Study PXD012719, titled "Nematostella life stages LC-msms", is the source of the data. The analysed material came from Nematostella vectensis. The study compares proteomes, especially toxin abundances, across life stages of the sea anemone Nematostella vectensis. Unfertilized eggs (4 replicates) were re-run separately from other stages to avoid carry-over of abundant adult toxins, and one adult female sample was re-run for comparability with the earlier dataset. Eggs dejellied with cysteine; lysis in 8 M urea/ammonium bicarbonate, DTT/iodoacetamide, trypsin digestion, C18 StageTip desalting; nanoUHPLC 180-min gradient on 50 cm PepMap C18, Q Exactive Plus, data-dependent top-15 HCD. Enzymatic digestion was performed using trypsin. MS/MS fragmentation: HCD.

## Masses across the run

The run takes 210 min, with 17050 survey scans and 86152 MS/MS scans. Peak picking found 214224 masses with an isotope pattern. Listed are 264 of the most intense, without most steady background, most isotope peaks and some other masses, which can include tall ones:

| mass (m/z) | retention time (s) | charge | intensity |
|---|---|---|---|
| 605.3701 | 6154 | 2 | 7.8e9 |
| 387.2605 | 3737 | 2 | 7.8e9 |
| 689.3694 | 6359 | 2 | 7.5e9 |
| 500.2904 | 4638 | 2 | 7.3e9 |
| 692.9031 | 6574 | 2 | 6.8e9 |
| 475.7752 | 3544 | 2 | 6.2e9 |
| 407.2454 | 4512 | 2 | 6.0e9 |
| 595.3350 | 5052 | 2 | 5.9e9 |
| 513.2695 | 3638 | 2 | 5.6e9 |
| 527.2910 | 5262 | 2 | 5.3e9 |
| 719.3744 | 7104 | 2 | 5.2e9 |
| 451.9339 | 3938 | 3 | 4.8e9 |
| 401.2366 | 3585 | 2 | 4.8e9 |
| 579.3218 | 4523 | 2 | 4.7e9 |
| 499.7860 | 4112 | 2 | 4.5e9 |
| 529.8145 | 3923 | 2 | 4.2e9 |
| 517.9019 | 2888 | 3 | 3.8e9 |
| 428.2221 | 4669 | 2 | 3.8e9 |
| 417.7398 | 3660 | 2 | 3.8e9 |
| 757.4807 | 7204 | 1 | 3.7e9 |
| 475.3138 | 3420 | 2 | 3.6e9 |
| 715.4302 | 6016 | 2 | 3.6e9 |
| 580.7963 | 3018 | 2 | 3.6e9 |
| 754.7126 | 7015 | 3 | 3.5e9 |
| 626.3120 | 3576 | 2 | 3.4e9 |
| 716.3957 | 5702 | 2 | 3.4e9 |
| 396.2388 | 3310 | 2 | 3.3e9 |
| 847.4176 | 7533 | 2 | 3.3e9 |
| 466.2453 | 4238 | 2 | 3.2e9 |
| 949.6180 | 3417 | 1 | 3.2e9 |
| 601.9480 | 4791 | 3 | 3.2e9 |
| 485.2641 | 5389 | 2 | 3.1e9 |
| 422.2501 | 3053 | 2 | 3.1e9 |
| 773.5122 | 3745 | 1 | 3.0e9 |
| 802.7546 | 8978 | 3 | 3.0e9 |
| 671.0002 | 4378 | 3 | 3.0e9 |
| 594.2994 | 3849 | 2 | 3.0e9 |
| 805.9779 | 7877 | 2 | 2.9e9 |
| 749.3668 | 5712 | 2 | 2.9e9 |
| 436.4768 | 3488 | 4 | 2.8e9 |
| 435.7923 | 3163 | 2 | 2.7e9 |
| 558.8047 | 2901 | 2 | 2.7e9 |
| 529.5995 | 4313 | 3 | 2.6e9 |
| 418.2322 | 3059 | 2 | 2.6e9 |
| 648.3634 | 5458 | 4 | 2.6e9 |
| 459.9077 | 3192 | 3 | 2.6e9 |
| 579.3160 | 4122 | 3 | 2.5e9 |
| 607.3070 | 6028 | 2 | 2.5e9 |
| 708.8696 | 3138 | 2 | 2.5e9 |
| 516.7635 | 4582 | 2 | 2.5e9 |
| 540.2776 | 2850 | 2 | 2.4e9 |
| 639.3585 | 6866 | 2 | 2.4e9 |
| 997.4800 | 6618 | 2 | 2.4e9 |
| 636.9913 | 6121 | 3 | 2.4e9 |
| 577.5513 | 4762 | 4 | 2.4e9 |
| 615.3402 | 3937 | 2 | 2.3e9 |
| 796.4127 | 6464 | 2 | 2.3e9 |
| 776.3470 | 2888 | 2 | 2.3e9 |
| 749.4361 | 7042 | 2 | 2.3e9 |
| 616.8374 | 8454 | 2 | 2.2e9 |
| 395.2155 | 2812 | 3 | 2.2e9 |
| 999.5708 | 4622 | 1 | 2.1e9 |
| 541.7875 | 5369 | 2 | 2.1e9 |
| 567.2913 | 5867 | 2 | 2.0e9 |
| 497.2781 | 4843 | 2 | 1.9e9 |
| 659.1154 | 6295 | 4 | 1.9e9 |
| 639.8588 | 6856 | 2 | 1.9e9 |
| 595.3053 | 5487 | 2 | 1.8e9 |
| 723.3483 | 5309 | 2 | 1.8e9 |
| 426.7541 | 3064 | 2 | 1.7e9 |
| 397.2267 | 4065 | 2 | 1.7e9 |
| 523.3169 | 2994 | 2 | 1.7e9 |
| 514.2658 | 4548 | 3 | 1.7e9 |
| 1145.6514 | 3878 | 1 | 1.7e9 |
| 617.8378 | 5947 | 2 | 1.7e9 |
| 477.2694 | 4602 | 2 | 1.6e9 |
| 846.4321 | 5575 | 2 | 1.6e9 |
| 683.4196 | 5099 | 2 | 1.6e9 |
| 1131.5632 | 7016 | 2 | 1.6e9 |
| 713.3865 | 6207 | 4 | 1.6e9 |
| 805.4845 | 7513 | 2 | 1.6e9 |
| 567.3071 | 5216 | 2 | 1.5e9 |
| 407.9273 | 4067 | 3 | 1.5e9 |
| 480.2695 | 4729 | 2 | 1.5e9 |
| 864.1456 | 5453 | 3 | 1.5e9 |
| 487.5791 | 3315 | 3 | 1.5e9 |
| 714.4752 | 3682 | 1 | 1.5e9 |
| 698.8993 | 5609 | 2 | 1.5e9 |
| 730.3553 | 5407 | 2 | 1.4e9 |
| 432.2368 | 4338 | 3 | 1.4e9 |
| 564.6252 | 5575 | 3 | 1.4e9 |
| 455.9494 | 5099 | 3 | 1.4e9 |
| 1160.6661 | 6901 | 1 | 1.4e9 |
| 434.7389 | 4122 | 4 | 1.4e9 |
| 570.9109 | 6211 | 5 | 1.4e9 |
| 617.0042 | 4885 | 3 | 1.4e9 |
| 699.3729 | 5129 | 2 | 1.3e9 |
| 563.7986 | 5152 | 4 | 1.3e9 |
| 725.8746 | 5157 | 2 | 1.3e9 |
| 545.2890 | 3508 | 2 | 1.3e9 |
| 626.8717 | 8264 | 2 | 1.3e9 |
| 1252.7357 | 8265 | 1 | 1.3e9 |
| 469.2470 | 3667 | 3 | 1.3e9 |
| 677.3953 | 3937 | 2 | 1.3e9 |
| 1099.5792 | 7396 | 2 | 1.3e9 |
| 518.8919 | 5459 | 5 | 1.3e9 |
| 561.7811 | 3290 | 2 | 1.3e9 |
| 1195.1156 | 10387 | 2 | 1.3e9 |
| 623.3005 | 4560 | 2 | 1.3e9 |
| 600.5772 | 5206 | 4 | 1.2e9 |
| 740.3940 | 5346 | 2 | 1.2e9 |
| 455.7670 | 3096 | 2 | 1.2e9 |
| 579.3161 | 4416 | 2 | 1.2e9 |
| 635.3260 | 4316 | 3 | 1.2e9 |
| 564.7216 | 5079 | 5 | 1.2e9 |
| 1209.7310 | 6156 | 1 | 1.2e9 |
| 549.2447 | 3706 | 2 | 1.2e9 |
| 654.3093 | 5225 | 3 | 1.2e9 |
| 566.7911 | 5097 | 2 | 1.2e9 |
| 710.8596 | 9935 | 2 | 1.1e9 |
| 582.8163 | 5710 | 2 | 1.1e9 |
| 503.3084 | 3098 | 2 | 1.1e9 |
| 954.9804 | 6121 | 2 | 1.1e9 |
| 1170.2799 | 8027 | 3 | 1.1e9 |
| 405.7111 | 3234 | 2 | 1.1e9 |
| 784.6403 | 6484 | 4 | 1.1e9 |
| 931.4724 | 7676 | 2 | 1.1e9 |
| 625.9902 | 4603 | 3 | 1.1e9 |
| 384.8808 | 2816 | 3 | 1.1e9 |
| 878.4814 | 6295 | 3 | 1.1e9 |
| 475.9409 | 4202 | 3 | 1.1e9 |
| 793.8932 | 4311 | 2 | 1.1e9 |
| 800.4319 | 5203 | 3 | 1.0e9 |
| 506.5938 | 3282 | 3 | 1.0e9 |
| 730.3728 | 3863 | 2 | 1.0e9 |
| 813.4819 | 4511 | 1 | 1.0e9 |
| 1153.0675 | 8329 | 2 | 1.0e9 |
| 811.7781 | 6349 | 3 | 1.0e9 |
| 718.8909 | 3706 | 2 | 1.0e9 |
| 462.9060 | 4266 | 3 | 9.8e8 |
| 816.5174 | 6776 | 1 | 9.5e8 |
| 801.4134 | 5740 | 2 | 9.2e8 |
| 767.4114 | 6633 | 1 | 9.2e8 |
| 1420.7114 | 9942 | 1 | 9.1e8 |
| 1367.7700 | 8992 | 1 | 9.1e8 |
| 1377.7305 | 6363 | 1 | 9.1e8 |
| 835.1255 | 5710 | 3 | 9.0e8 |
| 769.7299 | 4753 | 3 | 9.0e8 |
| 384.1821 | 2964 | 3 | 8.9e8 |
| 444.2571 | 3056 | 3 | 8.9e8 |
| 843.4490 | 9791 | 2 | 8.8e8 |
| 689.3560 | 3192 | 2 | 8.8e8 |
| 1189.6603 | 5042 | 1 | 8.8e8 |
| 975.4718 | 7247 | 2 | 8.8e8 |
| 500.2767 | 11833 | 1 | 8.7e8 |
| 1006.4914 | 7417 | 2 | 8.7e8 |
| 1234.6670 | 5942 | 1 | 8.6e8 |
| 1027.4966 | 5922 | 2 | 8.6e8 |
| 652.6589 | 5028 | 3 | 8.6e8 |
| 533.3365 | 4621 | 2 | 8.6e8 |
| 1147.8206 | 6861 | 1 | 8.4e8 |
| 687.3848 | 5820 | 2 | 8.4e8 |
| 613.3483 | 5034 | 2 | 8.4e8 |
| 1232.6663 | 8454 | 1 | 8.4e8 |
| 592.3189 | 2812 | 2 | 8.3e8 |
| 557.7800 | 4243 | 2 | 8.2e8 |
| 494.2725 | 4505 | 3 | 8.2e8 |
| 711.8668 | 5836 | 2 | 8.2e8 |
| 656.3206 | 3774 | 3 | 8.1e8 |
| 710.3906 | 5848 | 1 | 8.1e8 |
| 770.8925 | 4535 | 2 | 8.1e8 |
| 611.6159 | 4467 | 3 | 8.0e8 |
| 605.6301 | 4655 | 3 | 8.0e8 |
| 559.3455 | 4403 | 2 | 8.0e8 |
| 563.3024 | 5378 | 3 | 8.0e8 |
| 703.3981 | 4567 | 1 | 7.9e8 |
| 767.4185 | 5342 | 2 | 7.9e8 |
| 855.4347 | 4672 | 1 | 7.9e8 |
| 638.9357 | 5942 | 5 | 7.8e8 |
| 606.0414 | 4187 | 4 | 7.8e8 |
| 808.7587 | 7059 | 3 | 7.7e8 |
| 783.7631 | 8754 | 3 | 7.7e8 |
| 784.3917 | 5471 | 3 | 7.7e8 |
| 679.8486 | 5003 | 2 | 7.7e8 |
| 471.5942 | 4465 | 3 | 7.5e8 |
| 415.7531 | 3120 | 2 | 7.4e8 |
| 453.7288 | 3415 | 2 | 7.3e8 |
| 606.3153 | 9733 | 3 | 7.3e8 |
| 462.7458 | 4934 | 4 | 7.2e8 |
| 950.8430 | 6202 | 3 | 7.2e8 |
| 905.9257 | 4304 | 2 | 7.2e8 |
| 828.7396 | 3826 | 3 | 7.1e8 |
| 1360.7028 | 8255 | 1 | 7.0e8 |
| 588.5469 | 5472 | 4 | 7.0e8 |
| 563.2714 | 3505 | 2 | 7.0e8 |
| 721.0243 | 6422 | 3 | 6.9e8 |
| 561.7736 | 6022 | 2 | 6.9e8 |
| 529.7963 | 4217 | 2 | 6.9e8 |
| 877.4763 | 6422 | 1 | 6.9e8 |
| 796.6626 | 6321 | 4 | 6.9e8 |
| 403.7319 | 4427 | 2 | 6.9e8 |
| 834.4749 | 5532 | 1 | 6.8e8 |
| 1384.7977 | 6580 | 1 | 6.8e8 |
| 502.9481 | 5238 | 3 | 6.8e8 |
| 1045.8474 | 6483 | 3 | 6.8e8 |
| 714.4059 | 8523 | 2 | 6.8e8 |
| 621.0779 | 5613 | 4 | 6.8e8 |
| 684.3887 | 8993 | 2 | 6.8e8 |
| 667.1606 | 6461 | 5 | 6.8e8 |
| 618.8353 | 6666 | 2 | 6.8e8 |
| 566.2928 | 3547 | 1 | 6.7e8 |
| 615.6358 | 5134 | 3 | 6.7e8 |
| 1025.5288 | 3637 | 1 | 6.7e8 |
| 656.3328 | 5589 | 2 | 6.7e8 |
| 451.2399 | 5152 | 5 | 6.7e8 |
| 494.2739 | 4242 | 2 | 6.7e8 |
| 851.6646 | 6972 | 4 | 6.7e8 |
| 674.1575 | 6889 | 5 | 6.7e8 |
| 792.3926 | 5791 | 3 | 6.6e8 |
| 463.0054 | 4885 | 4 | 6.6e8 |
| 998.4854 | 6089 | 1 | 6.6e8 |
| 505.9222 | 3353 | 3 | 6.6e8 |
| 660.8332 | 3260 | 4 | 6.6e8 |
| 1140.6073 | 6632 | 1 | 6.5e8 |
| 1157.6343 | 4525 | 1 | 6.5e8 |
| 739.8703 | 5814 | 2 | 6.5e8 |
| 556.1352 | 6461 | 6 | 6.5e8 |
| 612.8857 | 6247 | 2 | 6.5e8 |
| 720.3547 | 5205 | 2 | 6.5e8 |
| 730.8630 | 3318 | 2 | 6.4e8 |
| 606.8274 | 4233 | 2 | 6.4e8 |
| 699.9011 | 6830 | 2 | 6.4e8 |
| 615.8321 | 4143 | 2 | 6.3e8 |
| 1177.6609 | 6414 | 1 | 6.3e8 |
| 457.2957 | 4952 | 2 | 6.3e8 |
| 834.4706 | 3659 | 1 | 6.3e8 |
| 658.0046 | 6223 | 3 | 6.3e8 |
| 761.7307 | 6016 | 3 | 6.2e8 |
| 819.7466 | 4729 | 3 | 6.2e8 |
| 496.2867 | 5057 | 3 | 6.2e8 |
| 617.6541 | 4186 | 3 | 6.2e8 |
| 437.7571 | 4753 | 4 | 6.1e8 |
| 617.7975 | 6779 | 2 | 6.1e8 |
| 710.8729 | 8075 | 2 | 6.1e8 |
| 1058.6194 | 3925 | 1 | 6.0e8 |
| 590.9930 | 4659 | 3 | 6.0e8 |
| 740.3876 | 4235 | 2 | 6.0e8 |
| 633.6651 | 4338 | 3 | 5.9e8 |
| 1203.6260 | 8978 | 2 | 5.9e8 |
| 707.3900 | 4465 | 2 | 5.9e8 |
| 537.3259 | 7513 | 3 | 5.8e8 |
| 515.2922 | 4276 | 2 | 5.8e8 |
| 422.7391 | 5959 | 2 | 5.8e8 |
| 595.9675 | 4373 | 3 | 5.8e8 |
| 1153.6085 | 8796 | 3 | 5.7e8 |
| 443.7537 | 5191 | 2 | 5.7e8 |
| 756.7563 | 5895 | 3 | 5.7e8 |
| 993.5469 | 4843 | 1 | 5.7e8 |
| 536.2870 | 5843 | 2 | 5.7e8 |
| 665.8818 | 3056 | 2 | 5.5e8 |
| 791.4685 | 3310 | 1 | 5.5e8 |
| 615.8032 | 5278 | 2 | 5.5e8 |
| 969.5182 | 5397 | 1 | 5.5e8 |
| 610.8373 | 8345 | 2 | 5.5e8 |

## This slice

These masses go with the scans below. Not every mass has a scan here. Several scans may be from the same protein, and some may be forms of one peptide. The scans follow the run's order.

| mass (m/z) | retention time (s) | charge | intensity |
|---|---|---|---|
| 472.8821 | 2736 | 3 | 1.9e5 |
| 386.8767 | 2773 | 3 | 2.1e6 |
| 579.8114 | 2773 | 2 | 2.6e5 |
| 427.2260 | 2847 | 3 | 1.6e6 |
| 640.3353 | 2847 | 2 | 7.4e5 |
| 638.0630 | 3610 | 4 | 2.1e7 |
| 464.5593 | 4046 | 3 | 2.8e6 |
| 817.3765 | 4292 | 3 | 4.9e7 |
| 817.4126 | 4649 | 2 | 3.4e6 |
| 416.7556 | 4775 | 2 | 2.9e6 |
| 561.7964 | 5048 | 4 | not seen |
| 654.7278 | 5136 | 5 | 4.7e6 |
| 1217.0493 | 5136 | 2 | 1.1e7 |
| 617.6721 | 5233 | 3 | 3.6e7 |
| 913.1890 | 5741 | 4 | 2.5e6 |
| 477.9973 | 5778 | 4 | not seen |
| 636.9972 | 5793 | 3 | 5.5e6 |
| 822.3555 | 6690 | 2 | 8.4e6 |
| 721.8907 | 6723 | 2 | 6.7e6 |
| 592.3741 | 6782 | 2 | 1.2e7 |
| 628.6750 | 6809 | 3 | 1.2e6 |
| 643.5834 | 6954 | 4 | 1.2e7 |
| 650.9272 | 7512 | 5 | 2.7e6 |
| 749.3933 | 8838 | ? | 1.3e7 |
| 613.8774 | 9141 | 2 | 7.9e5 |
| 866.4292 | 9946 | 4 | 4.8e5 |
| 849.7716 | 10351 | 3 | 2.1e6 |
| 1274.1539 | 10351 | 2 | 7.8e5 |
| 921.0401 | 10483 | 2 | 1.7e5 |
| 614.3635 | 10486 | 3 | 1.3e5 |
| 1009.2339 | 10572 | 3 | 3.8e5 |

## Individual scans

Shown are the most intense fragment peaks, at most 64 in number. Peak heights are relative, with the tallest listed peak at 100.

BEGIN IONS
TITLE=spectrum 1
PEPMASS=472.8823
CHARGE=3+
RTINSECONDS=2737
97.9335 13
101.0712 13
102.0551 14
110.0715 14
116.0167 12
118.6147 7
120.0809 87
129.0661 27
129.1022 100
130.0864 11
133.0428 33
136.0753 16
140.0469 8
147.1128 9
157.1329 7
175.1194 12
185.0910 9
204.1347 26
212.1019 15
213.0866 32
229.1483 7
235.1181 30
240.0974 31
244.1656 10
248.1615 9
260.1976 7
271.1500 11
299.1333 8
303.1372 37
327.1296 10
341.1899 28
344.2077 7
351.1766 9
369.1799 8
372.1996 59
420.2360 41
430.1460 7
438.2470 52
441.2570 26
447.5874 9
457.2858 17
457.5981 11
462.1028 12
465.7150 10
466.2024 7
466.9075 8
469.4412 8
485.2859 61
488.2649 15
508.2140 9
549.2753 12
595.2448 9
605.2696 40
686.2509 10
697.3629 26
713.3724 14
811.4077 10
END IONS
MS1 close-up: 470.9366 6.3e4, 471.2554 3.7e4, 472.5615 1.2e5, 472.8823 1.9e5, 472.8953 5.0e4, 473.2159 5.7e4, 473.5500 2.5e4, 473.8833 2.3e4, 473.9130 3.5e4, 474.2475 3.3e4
What each peak is:
y1	147.11
y2	204.13
y3	341.19
y4	438.25
y6	713.37
y8++	465.72
y1-H2O	129.10
y1-NH3	130.09
y4-H2O	420.24
y5-NH3	549.28
b2-NH3	240.10
b6-H2O	686.25
a1	101.07
imm E	102.06
imm H	110.07
imm F	120.08
imm C(cam)	133.04
Proposed peptide: QQETGC(cam)FQPHGK
Estimated confidence: 0.99

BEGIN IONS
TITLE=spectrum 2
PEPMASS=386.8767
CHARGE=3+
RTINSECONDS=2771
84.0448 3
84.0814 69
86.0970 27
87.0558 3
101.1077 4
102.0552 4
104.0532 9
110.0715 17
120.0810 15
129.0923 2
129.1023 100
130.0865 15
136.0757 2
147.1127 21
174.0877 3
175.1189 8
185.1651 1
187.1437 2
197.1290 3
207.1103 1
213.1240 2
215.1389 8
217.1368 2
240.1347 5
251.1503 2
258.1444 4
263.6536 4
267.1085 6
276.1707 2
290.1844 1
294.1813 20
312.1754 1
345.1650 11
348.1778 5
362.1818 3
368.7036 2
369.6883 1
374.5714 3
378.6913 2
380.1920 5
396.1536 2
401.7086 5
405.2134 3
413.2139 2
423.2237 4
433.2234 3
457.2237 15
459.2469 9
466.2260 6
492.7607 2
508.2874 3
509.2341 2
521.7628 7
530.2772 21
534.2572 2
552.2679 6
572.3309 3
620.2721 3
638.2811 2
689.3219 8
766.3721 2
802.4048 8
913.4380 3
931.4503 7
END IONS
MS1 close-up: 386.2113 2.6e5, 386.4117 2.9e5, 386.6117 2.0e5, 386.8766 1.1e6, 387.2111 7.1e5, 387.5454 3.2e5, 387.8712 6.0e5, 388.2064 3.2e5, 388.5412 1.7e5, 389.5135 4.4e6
What each peak is:
y1	147.11
y2	294.18
y3	423.22
y4	552.27
y5	689.32
y5++	345.17
y6	802.40
y6++	401.71
y7	931.45
y7++	466.23
y8++	530.28
b6++	368.70
b7++	433.22
y1-H2O	129.10
y1-NH3	130.09
y2-H2O	276.17
y3-H2O	405.21
y4-H2O	534.26
y7-H2O	913.44
y7-H2O++	457.22
y8-NH3++	521.76
internal KE-H2O	240.13
internal LH	251.15
internal KE	258.14
internal HE	267.11
internal ELH-H2O	362.18
internal ELH	380.19
internal HEE	396.15
internal KELH	508.29
internal ELHE	509.23
imm E-H2O	84.04
imm K-NH3	84.08
imm L/I	86.10
imm K	101.11
imm E	102.06
imm H	110.07
imm F	120.08
Proposed peptide: VKELHEEFK
Estimated confidence: 0.99

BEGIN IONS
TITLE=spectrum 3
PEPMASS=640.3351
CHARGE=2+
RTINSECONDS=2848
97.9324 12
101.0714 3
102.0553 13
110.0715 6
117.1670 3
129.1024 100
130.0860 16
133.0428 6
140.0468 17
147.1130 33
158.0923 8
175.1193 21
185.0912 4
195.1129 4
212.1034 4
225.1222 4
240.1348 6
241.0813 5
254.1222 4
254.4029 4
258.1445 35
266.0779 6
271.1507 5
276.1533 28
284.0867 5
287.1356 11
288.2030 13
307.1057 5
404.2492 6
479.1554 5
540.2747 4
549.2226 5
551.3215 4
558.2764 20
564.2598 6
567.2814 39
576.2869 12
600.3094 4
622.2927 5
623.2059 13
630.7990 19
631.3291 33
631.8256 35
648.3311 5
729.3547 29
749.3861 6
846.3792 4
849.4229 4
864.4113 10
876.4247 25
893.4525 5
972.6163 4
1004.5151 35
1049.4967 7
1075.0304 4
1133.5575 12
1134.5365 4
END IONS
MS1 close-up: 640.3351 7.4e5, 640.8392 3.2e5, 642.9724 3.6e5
What each peak is:
y1	147.11
y2	276.15
y3	404.25
y4	551.32
b2	271.15
b5	600.31
b6	729.35
b7	876.42
b8	1004.52
b9	1133.56
b9++	567.28
y1-H2O	129.10
y1-NH3	130.09
y2-H2O	258.14
b2-NH3	254.12
b9-H2O++	558.28
parent-H2O++	631.33
parent-NH3++	631.83
imm E	102.06
Proposed peptide: NRLSEEFKEK
Estimated confidence: 0.99

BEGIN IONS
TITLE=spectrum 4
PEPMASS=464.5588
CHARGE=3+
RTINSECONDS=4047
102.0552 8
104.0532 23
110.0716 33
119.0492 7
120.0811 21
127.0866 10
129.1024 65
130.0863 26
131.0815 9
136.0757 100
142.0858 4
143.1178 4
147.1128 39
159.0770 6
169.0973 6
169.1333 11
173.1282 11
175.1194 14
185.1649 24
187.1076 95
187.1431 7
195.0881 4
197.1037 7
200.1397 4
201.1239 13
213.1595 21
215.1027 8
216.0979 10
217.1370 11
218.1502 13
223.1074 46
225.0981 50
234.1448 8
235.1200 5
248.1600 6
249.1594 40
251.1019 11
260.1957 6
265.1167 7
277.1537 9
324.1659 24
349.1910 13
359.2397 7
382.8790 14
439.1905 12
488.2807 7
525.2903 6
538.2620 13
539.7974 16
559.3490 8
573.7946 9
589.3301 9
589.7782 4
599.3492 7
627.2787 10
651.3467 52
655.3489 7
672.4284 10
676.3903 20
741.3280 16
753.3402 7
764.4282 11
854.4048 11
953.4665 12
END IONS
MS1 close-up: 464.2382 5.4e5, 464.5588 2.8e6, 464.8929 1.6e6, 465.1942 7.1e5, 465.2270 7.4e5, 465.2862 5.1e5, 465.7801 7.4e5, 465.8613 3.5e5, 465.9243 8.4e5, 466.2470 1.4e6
What each peak is:
y1	147.11
y2	218.15
y3	349.19
y5	627.28
y6	741.33
y7	854.40
y8	953.47
b2	215.10
b4	439.19
b5	538.26
b6	651.35
y1-H2O	129.10
y1-NH3	130.09
y2-H2O	200.14
y2-NH3	201.12
a2	187.11
internal VI-CO	185.16
internal SH-CO	197.10
internal VI	213.16
internal SH	225.10
internal VSH	324.17
imm M	104.05
imm H	110.07
imm Y	136.08
Proposed peptide: DVSHVINYDMAK
Estimated confidence: 0.99

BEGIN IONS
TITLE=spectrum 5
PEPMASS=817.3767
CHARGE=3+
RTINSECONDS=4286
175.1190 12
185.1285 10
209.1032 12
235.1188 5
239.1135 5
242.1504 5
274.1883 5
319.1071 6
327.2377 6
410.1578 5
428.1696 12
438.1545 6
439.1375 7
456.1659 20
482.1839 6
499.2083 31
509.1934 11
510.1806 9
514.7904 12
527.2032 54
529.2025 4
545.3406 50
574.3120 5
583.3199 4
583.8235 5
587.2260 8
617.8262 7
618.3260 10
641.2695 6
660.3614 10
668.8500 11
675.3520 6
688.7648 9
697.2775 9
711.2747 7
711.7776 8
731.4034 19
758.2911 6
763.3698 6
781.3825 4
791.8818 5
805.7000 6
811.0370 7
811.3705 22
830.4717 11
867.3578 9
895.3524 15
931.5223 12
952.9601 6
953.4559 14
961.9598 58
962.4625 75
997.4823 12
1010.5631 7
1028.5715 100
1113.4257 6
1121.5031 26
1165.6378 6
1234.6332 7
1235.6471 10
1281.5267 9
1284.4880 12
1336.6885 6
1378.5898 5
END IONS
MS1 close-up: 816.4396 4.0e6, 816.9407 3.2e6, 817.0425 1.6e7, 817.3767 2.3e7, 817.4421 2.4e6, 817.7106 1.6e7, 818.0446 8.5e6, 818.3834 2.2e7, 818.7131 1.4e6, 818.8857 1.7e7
What each peak is:
y1	175.12
y5	545.34
y6	660.36
y7	731.40
y8	830.47
y9	931.52
y10	1028.57
y10++	514.79
y11	1165.64
y11++	583.32
y13	1336.69
y13++	668.85
y15++	791.88
y18++	961.96
y19++	997.48
b3	319.11
b4	456.17
b5	527.20
b8	867.36
b10	1113.43
b12	1284.49
b13++	711.27
y10-H2O	1010.56
y11-H2O++	574.31
y18-H2O++	952.96
y18-NH3++	953.46
b4-H2O	438.15
b5-H2O	509.19
a4	428.17
a5	499.21
parent-H2O+++	811.04
parent-NH3+++	811.37
internal HA	209.10
internal HP	235.12
internal TH	239.11
internal PGWMD	587.23
y11++ 13C	583.82
b13++ 13C	711.78
y18++ 13C	962.46
Proposed peptide: C(cam)GTHAPGWMDGNHPTVADGIVTR at M+1
Estimated confidence: 0.90

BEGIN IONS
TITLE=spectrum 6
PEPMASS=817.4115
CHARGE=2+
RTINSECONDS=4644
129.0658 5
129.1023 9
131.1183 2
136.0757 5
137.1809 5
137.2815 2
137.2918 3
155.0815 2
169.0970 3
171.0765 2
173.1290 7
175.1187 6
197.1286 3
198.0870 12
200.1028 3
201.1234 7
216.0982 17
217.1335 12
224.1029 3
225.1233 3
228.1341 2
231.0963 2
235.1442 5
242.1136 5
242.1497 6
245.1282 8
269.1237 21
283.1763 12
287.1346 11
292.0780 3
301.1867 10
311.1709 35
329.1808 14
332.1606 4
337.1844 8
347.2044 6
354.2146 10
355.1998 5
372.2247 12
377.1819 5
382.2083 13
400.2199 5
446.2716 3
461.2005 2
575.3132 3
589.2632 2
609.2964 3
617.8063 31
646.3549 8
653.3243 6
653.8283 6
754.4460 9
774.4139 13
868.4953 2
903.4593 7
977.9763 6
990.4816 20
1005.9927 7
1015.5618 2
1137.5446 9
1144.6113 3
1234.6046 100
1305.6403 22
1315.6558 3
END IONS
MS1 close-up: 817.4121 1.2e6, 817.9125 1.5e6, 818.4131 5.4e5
What each peak is:
y1	175.12
y3	347.20
y4	446.27
y5	575.31
y6	646.35
y7	774.41
y8	903.46
y9	990.48
y10	1137.54
y11	1234.60
y11++	617.81
y12	1305.64
y12++	653.32
b2	129.07
b3	216.10
b4	329.18
b5	400.22
y11-NH3++	609.30
b3-H2O	198.09
b4-H2O	311.17
b5-H2O	382.21
a4	301.19
a5	372.22
internal AP	169.10
internal SI-CO	173.13
internal QA	200.10
internal SI	201.12
internal PF-CO	217.13
internal PF	245.13
internal PFS	332.16
internal PFSE	461.20
internal PFSEQ	589.26
y12++ 13C	653.83
Proposed peptide: GASIAPFSEQAEVTAR
Estimated confidence: 0.99

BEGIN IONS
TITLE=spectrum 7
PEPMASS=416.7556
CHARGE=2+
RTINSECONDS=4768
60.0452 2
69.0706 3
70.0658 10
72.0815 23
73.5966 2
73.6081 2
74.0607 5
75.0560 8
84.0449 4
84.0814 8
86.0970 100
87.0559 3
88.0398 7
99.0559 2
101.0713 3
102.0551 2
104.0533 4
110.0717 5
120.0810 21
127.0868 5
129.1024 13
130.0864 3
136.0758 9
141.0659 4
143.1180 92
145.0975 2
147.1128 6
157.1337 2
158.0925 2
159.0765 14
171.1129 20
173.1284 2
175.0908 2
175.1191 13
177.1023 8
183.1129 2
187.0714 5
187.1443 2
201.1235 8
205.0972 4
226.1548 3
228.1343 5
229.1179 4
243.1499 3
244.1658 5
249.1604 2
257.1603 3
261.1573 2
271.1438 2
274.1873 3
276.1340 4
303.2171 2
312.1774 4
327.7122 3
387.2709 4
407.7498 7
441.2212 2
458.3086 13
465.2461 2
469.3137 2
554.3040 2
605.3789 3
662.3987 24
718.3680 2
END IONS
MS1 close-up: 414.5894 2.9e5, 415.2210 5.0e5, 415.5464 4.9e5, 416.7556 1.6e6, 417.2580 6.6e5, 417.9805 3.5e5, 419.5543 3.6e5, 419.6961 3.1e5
What each peak is:
y1	175.12
y2	274.19
y3	387.27
y4	458.31
y5	605.38
y6	662.40
b2	171.11
b3	228.13
y1-NH3	158.09
y2-NH3	257.16
a2	143.12
parent-H2O++	407.75
internal GF-CO	177.10
internal GF	205.10
internal GFA	276.13
imm V	72.08
imm L/I	86.10
imm F	120.08
Proposed peptide: GIGFAIVR
Estimated confidence: 0.99

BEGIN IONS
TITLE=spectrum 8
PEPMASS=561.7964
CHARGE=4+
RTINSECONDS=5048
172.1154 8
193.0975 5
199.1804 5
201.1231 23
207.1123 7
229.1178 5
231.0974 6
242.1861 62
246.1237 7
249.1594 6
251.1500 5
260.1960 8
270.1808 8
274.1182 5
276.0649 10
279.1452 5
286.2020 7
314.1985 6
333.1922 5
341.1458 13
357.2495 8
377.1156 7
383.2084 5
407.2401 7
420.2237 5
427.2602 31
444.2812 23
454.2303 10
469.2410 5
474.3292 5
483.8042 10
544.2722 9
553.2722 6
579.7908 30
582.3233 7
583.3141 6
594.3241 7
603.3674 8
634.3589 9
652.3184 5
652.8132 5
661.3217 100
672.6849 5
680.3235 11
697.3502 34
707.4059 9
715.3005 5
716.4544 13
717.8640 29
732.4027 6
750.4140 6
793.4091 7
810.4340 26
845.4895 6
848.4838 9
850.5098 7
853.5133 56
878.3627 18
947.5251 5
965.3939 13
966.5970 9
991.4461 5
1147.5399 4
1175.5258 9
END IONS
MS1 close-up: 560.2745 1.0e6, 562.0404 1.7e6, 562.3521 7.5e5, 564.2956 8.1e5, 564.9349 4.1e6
What each peak is:
y2	260.20
y3	357.25
y4	444.28
y9++	544.27
y10++	579.79
y11++	661.32
y12++	717.86
y17+++	672.68
b2	229.12
b5	583.31
b6	697.35
b7	810.43
y2-H2O	242.19
y11-H2O++	652.32
y11-NH3++	652.81
b6-NH3	680.32
b7-NH3	793.41
a2	201.12
internal PEN	341.15
internal PENL	454.23
internal KPEN	469.24
Proposed peptide: DLKPENLLYANEREDSPLK
Estimated confidence: 0.90

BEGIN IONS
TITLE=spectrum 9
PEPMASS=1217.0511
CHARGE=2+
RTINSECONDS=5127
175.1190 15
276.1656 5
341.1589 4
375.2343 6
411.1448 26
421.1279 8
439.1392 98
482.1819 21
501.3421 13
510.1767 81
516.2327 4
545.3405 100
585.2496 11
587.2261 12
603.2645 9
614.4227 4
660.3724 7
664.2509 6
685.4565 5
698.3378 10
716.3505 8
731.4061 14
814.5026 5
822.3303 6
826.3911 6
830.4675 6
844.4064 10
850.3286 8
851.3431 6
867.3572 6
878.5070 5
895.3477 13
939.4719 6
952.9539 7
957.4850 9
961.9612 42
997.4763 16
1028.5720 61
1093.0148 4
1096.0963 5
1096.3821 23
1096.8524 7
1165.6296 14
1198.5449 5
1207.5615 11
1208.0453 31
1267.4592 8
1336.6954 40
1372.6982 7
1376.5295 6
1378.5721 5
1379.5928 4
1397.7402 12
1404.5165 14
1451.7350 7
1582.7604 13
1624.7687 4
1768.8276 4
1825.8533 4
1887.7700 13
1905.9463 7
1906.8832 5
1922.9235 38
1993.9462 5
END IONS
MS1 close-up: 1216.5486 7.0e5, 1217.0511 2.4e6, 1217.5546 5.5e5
What each peak is:
y1	175.12
y2	276.17
y3	375.23
y5	545.34
b4	439.14
b5	510.18
b7	664.25
b8	850.33
b4-H2O	421.13
a4	411.14
a5	482.18
a8	822.33
parent-H2O++	1208.05
internal PGW	341.16
Proposed peptide: C(pyrocam)GTHAPGWMEGSHPTVAEGIVTR
Estimated confidence: 0.35

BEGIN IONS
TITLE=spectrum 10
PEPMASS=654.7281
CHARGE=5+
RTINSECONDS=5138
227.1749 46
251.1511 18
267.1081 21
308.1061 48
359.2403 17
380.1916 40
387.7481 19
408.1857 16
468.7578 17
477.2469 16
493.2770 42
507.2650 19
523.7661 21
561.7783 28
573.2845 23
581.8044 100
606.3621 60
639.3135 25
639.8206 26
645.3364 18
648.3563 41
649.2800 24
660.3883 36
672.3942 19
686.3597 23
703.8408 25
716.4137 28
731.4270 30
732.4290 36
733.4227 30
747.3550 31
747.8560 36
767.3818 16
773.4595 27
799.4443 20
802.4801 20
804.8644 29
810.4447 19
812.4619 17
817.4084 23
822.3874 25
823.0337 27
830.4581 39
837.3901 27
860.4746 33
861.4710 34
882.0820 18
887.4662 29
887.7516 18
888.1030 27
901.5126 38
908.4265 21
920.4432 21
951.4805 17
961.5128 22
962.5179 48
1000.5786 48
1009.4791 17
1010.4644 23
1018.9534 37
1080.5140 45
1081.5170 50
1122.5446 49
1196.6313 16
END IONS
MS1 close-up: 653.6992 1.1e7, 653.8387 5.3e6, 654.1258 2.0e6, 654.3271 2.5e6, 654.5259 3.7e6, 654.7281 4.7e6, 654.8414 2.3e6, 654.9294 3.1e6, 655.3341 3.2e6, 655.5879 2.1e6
What each peak is:
y5	573.28
y6	686.36
y7	799.44
y8++	468.76
y10++	581.80
y11++	639.31
y12++	703.84
y13++	747.36
y14++	804.86
y18++	1018.95
y22+++	822.39
y24+++	887.75
b2	227.17
b4	493.28
b5	606.36
b7	802.48
b16++	887.47
parent++++	817.41
internal LEH	380.19
internal EHLP	477.25
y11++ 13C	639.82
y13++ 13C	747.86
Proposed peptide: ILEHLPVSNVKPDSEDSEDPEHLLTHMGK at M+3
Estimated confidence: 0.98

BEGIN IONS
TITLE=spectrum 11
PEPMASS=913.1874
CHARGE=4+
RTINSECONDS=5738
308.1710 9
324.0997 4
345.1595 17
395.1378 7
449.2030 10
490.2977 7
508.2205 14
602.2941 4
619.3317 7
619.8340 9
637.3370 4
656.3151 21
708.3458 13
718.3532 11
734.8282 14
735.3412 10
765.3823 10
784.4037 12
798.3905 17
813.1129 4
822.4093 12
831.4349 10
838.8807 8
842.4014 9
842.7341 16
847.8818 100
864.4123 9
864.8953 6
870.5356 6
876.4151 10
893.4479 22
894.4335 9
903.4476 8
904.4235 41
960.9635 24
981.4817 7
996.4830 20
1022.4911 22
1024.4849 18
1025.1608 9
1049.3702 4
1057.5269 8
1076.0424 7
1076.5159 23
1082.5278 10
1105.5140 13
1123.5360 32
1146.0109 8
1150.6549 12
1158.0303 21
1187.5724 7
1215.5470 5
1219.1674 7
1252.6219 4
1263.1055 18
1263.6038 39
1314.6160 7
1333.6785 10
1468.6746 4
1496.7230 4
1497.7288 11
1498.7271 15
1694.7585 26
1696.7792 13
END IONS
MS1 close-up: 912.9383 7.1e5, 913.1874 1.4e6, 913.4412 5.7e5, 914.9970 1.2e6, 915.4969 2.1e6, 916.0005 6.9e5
What each peak is:
y4	490.30
y9	1057.53
y13	1468.67
y13++	734.83
y15	1694.76
y15++	847.88
y16++	904.42
y17++	960.96
y18++	996.48
y20++	1158.03
y22++	1263.11
y22+++	842.40
b3	308.17
b6	637.34
b7	765.38
b8	822.41
b9	893.45
b10	1022.49
b11	1123.54
b13	1333.68
b14	1496.72
b16++	864.41
y15-H2O++	838.88
b9-NH3	876.42
b11-H2O	1105.51
b12-NH3++	602.29
internal YC(cam)	324.10
internal C(cam)AL	345.16
internal YC(cam)A	395.14
internal IYC(cam)A	508.22
internal PIYC(cam)AL	718.35
y22+++ 13C	842.73
y22++ 13C	1263.60
b14 13C	1497.73
b14 13C2	1498.73
Proposed peptide: GHLTIDQGAETPIYC(cam)ALLPEGC(cam)GHSGEFFSQKK at M+2
Estimated confidence: 0.99

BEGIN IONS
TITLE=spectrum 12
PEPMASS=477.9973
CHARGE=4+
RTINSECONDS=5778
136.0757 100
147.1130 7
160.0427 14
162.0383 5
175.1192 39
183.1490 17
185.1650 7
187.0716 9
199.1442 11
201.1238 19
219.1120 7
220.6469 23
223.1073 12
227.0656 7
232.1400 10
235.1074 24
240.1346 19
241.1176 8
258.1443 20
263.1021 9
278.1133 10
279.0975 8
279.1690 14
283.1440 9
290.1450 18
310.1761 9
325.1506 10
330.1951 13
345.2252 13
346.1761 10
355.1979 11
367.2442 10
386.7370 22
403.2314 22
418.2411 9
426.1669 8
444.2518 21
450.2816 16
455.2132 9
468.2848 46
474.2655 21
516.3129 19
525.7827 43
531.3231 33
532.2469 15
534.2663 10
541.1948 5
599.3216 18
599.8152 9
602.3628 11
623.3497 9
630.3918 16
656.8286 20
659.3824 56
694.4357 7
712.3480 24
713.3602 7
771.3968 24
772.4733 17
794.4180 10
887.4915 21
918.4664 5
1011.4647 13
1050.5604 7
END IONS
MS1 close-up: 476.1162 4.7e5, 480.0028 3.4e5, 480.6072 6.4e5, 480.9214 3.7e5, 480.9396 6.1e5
What each peak is:
y1	175.12
y2	232.14
y3	345.23
y4	474.27
y5	602.36
y6	659.38
y6++	330.20
y7	772.47
y7++	386.74
y8	887.49
y8++	444.25
y9	1050.56
y9++	525.78
y10++	599.32
y11++	656.83
b2	258.14
b3	355.20
b4	468.28
b6	712.35
b2-H2O	240.13
b2-NH3	241.12
internal DF-CO	235.11
internal DF	263.10
internal YD	279.10
internal DFY	426.17
internal PIED	455.21
internal DFYD	541.19
imm Y	136.08
Proposed peptide: KEPIEDFYDIGKELGR
Estimated confidence: 0.99

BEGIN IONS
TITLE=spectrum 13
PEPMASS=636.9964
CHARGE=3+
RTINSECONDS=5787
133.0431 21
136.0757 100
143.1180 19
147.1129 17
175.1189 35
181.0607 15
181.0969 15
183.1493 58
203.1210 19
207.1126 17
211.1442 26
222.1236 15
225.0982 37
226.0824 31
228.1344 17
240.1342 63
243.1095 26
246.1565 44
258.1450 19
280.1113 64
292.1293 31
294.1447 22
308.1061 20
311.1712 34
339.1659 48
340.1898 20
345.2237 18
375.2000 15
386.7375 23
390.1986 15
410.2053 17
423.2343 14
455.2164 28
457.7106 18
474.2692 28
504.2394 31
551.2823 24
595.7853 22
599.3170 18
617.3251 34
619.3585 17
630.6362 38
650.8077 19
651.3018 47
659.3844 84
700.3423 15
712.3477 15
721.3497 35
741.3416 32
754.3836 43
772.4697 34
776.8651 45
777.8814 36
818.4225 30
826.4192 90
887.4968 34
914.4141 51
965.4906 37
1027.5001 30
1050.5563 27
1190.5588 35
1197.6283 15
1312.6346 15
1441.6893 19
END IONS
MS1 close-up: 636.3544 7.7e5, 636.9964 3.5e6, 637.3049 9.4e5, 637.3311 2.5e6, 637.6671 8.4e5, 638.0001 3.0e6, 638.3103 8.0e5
The same neutral mass as scan 12, at another charge and at about the same time. Shared peaks include that scan's y3, y4, y6, y7, y7++, y8, y9 and y10++.
What each peak is:
y1	175.12
y3	345.22
y4	474.27
y6	659.38
y7	772.47
y7++	386.74
y8	887.50
y9	1050.56
y10	1197.63
y10++	599.32
y11	1312.63
y12	1441.69
y12++	721.35
y13++	777.88
y14++	826.42
y14+++	551.28
b2	258.15
b6	712.35
b2-H2O	240.13
internal PIED	455.22
imm Y	136.08
Proposed peptide: KEPIEDFYDIGKELGR
Estimated confidence: 0.99

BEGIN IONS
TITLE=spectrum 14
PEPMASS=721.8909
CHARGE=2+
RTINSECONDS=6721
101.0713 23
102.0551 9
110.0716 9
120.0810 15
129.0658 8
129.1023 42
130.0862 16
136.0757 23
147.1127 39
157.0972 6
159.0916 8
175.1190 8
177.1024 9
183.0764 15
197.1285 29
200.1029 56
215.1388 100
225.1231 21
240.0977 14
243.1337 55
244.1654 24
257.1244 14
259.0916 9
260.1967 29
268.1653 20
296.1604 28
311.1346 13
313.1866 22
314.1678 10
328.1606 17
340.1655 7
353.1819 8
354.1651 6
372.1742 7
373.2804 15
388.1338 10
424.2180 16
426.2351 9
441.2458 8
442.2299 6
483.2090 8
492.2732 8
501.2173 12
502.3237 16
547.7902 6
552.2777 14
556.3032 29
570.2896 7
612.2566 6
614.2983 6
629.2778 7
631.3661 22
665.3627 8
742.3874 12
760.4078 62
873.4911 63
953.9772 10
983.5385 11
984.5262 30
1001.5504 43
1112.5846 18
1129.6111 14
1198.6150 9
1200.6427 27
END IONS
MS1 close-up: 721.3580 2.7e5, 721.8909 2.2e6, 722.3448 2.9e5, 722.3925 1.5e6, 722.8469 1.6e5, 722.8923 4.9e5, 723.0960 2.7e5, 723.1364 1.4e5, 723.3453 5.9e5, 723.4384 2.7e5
What each peak is:
y1	147.11
y2	260.20
y3	373.28
y4	502.32
y5	631.37
y6	760.41
y7	873.49
y8	1001.55
y9	1129.61
y10	1200.64
b2	243.13
b3	314.17
b4	442.23
b5	570.29
y1-H2O	129.10
y1-NH3	130.09
y8-H2O	983.54
y8-NH3	984.53
y8-H2O++	492.27
y9-NH3	1112.58
y9-H2O++	556.30
b2-H2O	225.12
b3-H2O	296.16
b4-H2O	424.22
b5-H2O	552.28
b6-H2O	665.36
a1	102.06
a2	215.14
internal AQ	200.10
internal QQ	257.12
internal EE	259.09
internal LAQ	313.19
internal AQQ	328.16
internal IEE-H2O	354.17
internal IEE	372.17
internal EEE	388.13
internal LAQQ	441.25
internal IEEE	501.22
imm Q	101.07
Proposed peptide: ELAQQIEEEILK
Estimated confidence: 0.99

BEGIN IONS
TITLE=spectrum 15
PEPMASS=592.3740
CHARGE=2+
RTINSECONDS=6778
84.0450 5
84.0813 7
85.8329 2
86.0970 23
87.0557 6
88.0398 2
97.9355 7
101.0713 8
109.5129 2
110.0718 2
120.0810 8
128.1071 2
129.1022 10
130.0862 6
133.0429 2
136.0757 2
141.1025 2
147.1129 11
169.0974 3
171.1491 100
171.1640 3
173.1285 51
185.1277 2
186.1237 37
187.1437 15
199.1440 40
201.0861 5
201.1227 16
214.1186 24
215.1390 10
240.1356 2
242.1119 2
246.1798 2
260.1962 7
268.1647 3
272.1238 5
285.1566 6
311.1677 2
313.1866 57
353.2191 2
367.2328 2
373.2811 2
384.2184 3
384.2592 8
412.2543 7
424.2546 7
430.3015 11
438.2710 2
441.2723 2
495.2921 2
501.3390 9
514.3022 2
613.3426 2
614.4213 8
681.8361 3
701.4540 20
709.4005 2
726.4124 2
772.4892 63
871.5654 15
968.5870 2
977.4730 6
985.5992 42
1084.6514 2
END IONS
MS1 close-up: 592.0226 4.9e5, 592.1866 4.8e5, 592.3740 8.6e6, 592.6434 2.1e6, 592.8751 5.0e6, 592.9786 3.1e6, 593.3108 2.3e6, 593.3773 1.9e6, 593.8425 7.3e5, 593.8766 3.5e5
What each peak is:
y1	147.11
y2	260.20
y3	373.28
y4	430.30
y5	501.34
y6	614.42
y7	701.45
y8	772.49
y9	871.57
y10	985.60
b2	199.14
b3	313.19
b4	412.25
y1-H2O	129.10
y1-NH3	130.09
a2	171.15
a4	384.26
internal SL-CO	173.13
internal LA	185.13
internal VN-CO	186.12
internal SL	201.12
internal VN	214.12
internal NVA	285.16
imm K-NH3	84.08
imm L/I	86.10
imm N	87.06
Proposed peptide: VVNVASLAGLLK
Estimated confidence: 0.99

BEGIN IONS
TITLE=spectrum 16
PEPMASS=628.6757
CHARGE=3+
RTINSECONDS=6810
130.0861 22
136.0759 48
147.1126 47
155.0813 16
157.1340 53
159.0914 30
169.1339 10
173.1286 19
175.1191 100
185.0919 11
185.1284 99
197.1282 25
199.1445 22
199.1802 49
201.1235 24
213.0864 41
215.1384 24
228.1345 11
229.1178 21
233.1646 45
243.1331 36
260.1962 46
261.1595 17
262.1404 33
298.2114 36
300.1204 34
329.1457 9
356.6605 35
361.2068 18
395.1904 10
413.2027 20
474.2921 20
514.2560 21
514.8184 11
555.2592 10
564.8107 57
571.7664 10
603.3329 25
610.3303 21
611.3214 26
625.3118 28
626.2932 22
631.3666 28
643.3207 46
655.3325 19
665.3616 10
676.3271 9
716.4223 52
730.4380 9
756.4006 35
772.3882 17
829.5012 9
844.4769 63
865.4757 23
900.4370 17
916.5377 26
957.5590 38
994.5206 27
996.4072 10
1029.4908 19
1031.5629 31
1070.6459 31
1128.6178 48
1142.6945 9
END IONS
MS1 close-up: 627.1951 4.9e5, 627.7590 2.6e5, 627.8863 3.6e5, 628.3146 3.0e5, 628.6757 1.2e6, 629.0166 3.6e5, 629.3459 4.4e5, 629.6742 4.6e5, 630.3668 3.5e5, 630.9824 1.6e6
What each peak is:
y1	147.11
y2	262.14
y3	361.21
y4	474.29
y5	603.33
y6	716.42
y7	829.50
y8	916.54
y9	1031.56
y10	1128.62
y10++	564.81
b5	643.32
b6	756.40
y1-NH3	130.09
b5-H2O	625.31
b5-NH3	626.29
internal PDS	300.12
internal EAQ	329.15
internal IPDS	413.20
internal PDSILE	655.33
imm W	159.09
Proposed peptide: WKEAQIPDSILEIVDK
Estimated confidence: 0.99
Likely also present: IALLNVELELK, 2+, precursor 627.89. Ions: b2 185.13, y2 260.20, b3 298.21, y5 631.37, y6 730.44, y7 844.48, y8 957.56, y9 1070.65

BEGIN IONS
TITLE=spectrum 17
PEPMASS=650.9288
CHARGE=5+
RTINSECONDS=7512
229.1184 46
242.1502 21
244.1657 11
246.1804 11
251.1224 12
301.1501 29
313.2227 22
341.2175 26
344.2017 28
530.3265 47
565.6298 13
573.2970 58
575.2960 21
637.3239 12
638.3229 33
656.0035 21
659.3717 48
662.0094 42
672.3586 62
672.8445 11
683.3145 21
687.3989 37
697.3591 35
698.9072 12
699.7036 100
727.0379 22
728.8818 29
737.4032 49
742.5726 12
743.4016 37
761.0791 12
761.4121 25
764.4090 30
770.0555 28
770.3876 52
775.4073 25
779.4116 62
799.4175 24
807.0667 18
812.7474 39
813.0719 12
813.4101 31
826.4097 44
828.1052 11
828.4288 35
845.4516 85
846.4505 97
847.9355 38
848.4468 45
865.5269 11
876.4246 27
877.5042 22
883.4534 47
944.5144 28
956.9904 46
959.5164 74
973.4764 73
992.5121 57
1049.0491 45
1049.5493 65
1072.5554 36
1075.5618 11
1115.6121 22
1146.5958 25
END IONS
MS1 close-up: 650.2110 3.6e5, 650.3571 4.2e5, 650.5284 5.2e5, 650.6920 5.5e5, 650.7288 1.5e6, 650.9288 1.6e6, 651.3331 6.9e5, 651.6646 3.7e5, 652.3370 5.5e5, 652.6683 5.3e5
What each peak is:
y13++	728.88
y14++	779.41
y15++	847.94
y15+++	565.63
y16++	883.45
y17++	956.99
y17+++	638.32
y18++	992.51
y18+++	662.01
y19++	1049.05
y19+++	699.70
y20+++	737.40
y21+++	761.08
y23+++	828.11
b3	301.15
internal IAG	242.15
y21+++ 13C	761.41
y19++ 13C	1049.55
Proposed peptide: NSVTDSYSNAILAFAHTIAGHADRDVYIAR at M+2
Estimated confidence: 0.85

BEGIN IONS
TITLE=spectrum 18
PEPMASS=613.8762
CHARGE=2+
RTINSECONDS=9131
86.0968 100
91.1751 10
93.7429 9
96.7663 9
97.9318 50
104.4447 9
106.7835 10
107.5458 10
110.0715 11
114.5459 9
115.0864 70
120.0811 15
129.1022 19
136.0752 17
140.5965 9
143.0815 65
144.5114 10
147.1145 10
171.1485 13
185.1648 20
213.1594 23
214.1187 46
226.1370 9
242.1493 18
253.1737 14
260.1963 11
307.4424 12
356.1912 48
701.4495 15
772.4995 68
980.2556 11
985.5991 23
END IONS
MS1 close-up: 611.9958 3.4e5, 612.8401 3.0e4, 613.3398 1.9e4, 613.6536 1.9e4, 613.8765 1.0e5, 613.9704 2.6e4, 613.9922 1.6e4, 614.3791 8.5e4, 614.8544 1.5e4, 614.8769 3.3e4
Compared with scan 15, the neutral mass is about 43.00 Da heavier. Shared peaks include scan 15's y1, y2, y7, y8 and y10. Shifted by that mass: that scan's b2 to 242.15, b3 to 356.19.
What each peak is:
y1	147.11
y2	260.20
y7	701.45
y8	772.50
y10	985.60
b1	143.08
b2	242.15
b3	356.19
y1-H2O	129.10
a1	115.09
internal VN	214.12
imm L/I	86.10
Proposed peptide: (carb)-VVNVASLAGLLK
Estimated confidence: 0.85

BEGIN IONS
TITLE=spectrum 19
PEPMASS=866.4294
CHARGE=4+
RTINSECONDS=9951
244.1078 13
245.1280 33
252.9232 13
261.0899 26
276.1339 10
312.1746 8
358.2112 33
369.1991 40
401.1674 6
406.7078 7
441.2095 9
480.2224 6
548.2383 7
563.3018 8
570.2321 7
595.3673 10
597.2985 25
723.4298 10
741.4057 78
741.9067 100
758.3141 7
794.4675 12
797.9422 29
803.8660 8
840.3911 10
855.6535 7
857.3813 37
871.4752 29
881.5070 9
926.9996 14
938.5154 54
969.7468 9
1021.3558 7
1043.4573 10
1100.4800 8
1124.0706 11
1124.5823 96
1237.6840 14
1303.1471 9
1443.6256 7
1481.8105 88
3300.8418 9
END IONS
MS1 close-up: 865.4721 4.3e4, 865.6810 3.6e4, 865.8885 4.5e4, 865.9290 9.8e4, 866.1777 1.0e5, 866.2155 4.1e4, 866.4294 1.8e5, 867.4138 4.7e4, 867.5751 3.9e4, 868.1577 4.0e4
What each peak is:
y2	312.17
y3	369.20
y5	595.37
y6	723.43
y7	794.47
y8	881.51
y9	938.52
y10	1124.58
y11	1237.68
y13	1481.81
y13++	741.41
y14++	797.94
y15++	871.48
y19++	1124.07
b2	261.09
b8	758.31
b9	857.38
b10	1043.46
b11	1100.48
b14	1443.63
y16-NH3++	927.00
internal WG	244.11
internal PF	245.13
internal FQ	276.13
internal FLP	358.21
internal GLDD	401.17
internal PAGSQ	441.21
y13++ 13C	741.91
Proposed peptide: MEPAGSQGVWGLDDFQFLPFIWGSAQLIGHR at M+3
Estimated confidence: 0.99

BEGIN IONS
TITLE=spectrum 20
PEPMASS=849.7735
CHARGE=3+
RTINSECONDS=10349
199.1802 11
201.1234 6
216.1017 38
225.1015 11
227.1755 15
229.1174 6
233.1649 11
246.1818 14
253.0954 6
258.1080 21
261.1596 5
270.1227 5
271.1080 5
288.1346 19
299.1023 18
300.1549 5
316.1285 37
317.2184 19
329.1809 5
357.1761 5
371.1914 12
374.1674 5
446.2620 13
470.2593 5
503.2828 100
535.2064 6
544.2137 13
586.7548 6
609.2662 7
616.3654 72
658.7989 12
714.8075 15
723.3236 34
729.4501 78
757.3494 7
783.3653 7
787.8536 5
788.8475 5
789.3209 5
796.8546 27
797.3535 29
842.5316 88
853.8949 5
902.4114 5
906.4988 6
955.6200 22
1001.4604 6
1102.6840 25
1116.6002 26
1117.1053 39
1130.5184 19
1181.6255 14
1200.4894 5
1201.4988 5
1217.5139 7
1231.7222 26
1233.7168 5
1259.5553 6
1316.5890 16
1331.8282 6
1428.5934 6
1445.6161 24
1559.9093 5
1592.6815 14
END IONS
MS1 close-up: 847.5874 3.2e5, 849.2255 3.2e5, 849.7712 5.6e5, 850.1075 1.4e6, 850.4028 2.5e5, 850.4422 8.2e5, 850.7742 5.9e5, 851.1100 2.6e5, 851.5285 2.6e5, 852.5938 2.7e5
What each peak is:
y2	246.18
y3	317.22
y4	446.26
y5	503.28
y6	616.37
y7	729.45
y8	842.53
y9	955.62
y10	1102.68
y11	1231.72
y20++	1116.60
b2	316.13
b10	1217.51
b10++	609.27
b11	1316.59
b11++	658.80
b12	1445.62
b12++	723.32
b13	1592.68
b13++	796.85
b9-NH3++	544.21
b10-NH3	1200.49
b12-NH3	1428.59
b12-NH3++	714.81
b13-H2O++	787.85
a2	288.13
internal IL-CO	199.18
internal DL-CO	201.12
internal IL	227.18
internal DL	229.12
internal FI-CO	233.16
internal HD	253.10
internal GEA	258.11
internal FI	261.16
internal LGE	300.15
internal GEAV	357.18
internal LGEA	371.19
internal SSQA	374.17
b13++ 13C	797.35
y20++ 13C	1117.11
b10-NH3 13C	1201.50
Proposed peptide: WESSQAYHDLVEFILLLGEAVK
Estimated confidence: 0.99

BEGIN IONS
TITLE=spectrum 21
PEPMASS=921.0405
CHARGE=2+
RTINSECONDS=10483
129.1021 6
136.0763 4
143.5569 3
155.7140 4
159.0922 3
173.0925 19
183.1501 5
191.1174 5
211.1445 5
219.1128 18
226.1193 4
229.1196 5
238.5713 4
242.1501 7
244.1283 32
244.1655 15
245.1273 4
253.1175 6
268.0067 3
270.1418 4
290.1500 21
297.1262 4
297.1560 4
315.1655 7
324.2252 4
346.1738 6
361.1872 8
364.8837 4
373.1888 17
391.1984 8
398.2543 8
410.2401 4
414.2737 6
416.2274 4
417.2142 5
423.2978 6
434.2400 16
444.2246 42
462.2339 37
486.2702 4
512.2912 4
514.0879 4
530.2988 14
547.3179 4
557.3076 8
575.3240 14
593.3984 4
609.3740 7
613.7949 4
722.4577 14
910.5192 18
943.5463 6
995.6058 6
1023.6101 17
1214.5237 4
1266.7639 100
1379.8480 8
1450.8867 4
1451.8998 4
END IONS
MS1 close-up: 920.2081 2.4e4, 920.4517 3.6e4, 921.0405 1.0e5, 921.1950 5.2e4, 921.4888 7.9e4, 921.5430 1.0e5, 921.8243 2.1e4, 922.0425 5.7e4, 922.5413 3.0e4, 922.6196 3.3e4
What each peak is:
y2	244.17
y4	414.27
y8	943.55
y11	1266.76
y12	1379.85
y13	1450.89
b2	173.09
b3	244.13
b4	391.20
b5	462.23
b6	575.32
y1-H2O	129.10
b3-H2O	226.12
b4-H2O	373.19
b5-H2O	444.22
b6-H2O	557.31
a5	434.24
internal IP-CO	183.15
internal AF-CO	191.12
internal IP	211.14
internal AF	219.11
internal AAF	290.15
internal AAFA	361.19
internal PLLV	423.30
internal PLLVW	609.37
internal PLLVWI	722.46
imm W	159.09
y13 13C	1451.90
Proposed peptide: TAAFAIPLLVWIMGLPK
Estimated confidence: 0.99

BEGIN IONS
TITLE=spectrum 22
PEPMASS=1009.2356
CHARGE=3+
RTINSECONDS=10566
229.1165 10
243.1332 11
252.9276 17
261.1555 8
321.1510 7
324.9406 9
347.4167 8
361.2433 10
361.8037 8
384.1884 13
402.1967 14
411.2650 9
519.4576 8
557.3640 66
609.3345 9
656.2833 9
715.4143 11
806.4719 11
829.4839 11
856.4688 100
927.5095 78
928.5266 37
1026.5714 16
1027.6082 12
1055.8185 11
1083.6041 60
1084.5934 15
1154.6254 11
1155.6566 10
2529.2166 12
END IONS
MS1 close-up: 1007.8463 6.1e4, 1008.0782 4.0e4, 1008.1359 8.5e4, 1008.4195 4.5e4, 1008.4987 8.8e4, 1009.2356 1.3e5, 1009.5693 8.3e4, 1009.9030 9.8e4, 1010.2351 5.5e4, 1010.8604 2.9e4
What each peak is:
y3	361.24
y5	557.36
y8	856.47
y9	927.51
y10	1026.57
y11	1083.60
y12	1154.63
b5	402.20
b5-H2O	384.19
internal LE	243.13
Proposed peptide: GGVSTPVTLTAFVVVSLLEAGVAPSDPVITK at M+1
Estimated confidence: 0.90

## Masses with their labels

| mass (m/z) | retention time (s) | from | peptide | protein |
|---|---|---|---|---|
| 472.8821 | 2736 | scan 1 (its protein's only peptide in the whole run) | QQETGC(cam)FQPHGK | Alpha-macroglobulin receptor-binding domain-containing protein (A7SSB9) (rests on one peptide) |
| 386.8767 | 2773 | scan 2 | VKELHEEFK | Uncharacterized protein (A7SGM0) |
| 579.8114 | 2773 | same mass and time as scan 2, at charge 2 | VKELHEEFK | Uncharacterized protein (A7SGM0) |
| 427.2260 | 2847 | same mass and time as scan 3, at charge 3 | NRLSEEFKEK | Uncharacterized protein (A7SGM0) |
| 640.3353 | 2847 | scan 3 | NRLSEEFKEK | Uncharacterized protein (A7SGM0) |
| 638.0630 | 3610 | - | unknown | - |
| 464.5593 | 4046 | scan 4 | DVSHVINYDMAK | Probable ATP-dependent RNA helicase DDX23 (A7RYA5) |
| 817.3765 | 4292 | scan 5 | C(cam)GTHAPGWMDGNHPTVADGIVTR at M+1 | a variant or close relative of UMOD/GP2/OIT3-like D8C domain-containing protein (A7RPI2) |
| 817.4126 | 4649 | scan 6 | GASIAPFSEQAEVTAR | carbonyl reductase (NADPH) (A7RGK5) |
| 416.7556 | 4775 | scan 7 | GIGFAIVR | carbonyl reductase (NADPH) (A7RGK5) |
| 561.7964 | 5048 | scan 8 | DLKPENLLYANEREDSPLK | Calcium/calmodulin-dependent protein kinase type IV (A7S1X1) |
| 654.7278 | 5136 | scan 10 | ILEHLPVSNVKPDSEDSEDPEHLLTHMGK at M+3 | Probable ATP-dependent RNA helicase DDX23 (A7RYA5) |
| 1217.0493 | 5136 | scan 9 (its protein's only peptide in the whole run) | C(pyrocam)GTHAPGWMEGSHPTVAEGIVTR (only a guess) | EGF-like domain-containing protein (A7RHH9), if the peptide is right (rests on one peptide) |
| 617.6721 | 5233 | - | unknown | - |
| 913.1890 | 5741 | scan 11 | GHLTIDQGAETPIYC(cam)ALLPEGC(cam)GHSGEFFSQKK at M+2 | carbonyl reductase (NADPH) (A7RGK5) |
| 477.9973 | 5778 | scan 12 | KEPIEDFYDIGKELGR | Calcium/calmodulin-dependent protein kinase type IV (A7S1X1) |
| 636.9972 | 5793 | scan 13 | KEPIEDFYDIGKELGR | Calcium/calmodulin-dependent protein kinase type IV (A7S1X1) |
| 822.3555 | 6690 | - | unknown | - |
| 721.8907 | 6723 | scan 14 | ELAQQIEEEILK | Probable ATP-dependent RNA helicase DDX23 (A7RYA5) |
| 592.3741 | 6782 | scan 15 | VVNVASLAGLLK | carbonyl reductase (NADPH) (A7RGK5) |
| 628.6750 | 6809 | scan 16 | WKEAQIPDSILEIVDK | Probable ATP-dependent RNA helicase DDX23 (A7RYA5) |
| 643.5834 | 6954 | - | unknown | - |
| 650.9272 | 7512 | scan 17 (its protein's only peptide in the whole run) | NSVTDSYSNAILAFAHTIAGHADRDVYIAR at M+2 | Alpha-macroglobulin receptor-binding domain-containing protein (A7SSB9) (rests on one peptide) |
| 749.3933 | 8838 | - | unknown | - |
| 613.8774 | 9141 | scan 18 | (carb)-VVNVASLAGLLK | carbonyl reductase (NADPH) (A7RGK5) |
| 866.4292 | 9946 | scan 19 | MEPAGSQGVWGLDDFQFLPFIWGSAQLIGHR at M+3 | Serine/threonine-protein phosphatase 2A activator (A7SZJ1) |
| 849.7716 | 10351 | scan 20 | WESSQAYHDLVEFILLLGEAVK | Serine/threonine-protein phosphatase 2A activator (A7SZJ1) |
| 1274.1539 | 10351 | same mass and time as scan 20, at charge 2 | WESSQAYHDLVEFILLLGEAVK | Serine/threonine-protein phosphatase 2A activator (A7SZJ1) |
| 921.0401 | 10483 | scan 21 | TAAFAIPLLVWIMGLPK | Probable ATP-dependent RNA helicase DDX23 (A7RYA5) |
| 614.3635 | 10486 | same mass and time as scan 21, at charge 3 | TAAFAIPLLVWIMGLPK | Probable ATP-dependent RNA helicase DDX23 (A7RYA5) |
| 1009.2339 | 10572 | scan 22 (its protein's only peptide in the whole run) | GGVSTPVTLTAFVVVSLLEAGVAPSDPVITK at M+1 | Alpha-macroglobulin receptor-binding domain-containing protein (A7SSB9) (rests on one peptide) |

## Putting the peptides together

- Scans 1, 17 and 22: 3 peptides of Alpha-macroglobulin receptor-binding domain-containing protein (NEMVEDRAFT_v1g11150, A7SSB9). These scans cover residues 171-182, 190-220 and 230-259 of its 547 residues.
- Scans 2 and 3: 2 peptides of Uncharacterized protein (NEMVEDRAFT_v1g245153, A7SGM0). These scans cover residues 88-97 and 254-262 of its 363 residues.
- Scans 4, 10, 14, 16 and 21: 5 peptides of Probable ATP-dependent RNA helicase DDX23 (NEMVEDRAFT_v1g228991, A7RYA5). These scans cover residues 352-367, 401-417, 438-449, 525-553 and 689-700 of its 777 residues.
- Scans 6, 7, 11, 15 and 18: 4 peptides of carbonyl reductase (NADPH) (NEMVEDRAFT_v1g238099, A7RGK5). These scans cover residues 17-24, 98-113, 136-147 and 239-271 of its 275 residues.
- Scans 8, 12 and 13: 2 peptides of Calcium/calmodulin-dependent protein kinase type IV (NEMVEDRAFT_v1g184645, A7S1X1). These scans cover residues 11-26 and 136-154 of its 318 residues.
- Scans 19 and 20: 2 peptides of Serine/threonine-protein phosphatase 2A activator (NEMVEDRAFT_v1g175766, A7SZJ1). These scans cover residues 29-50 and 191-221 of its 301 residues.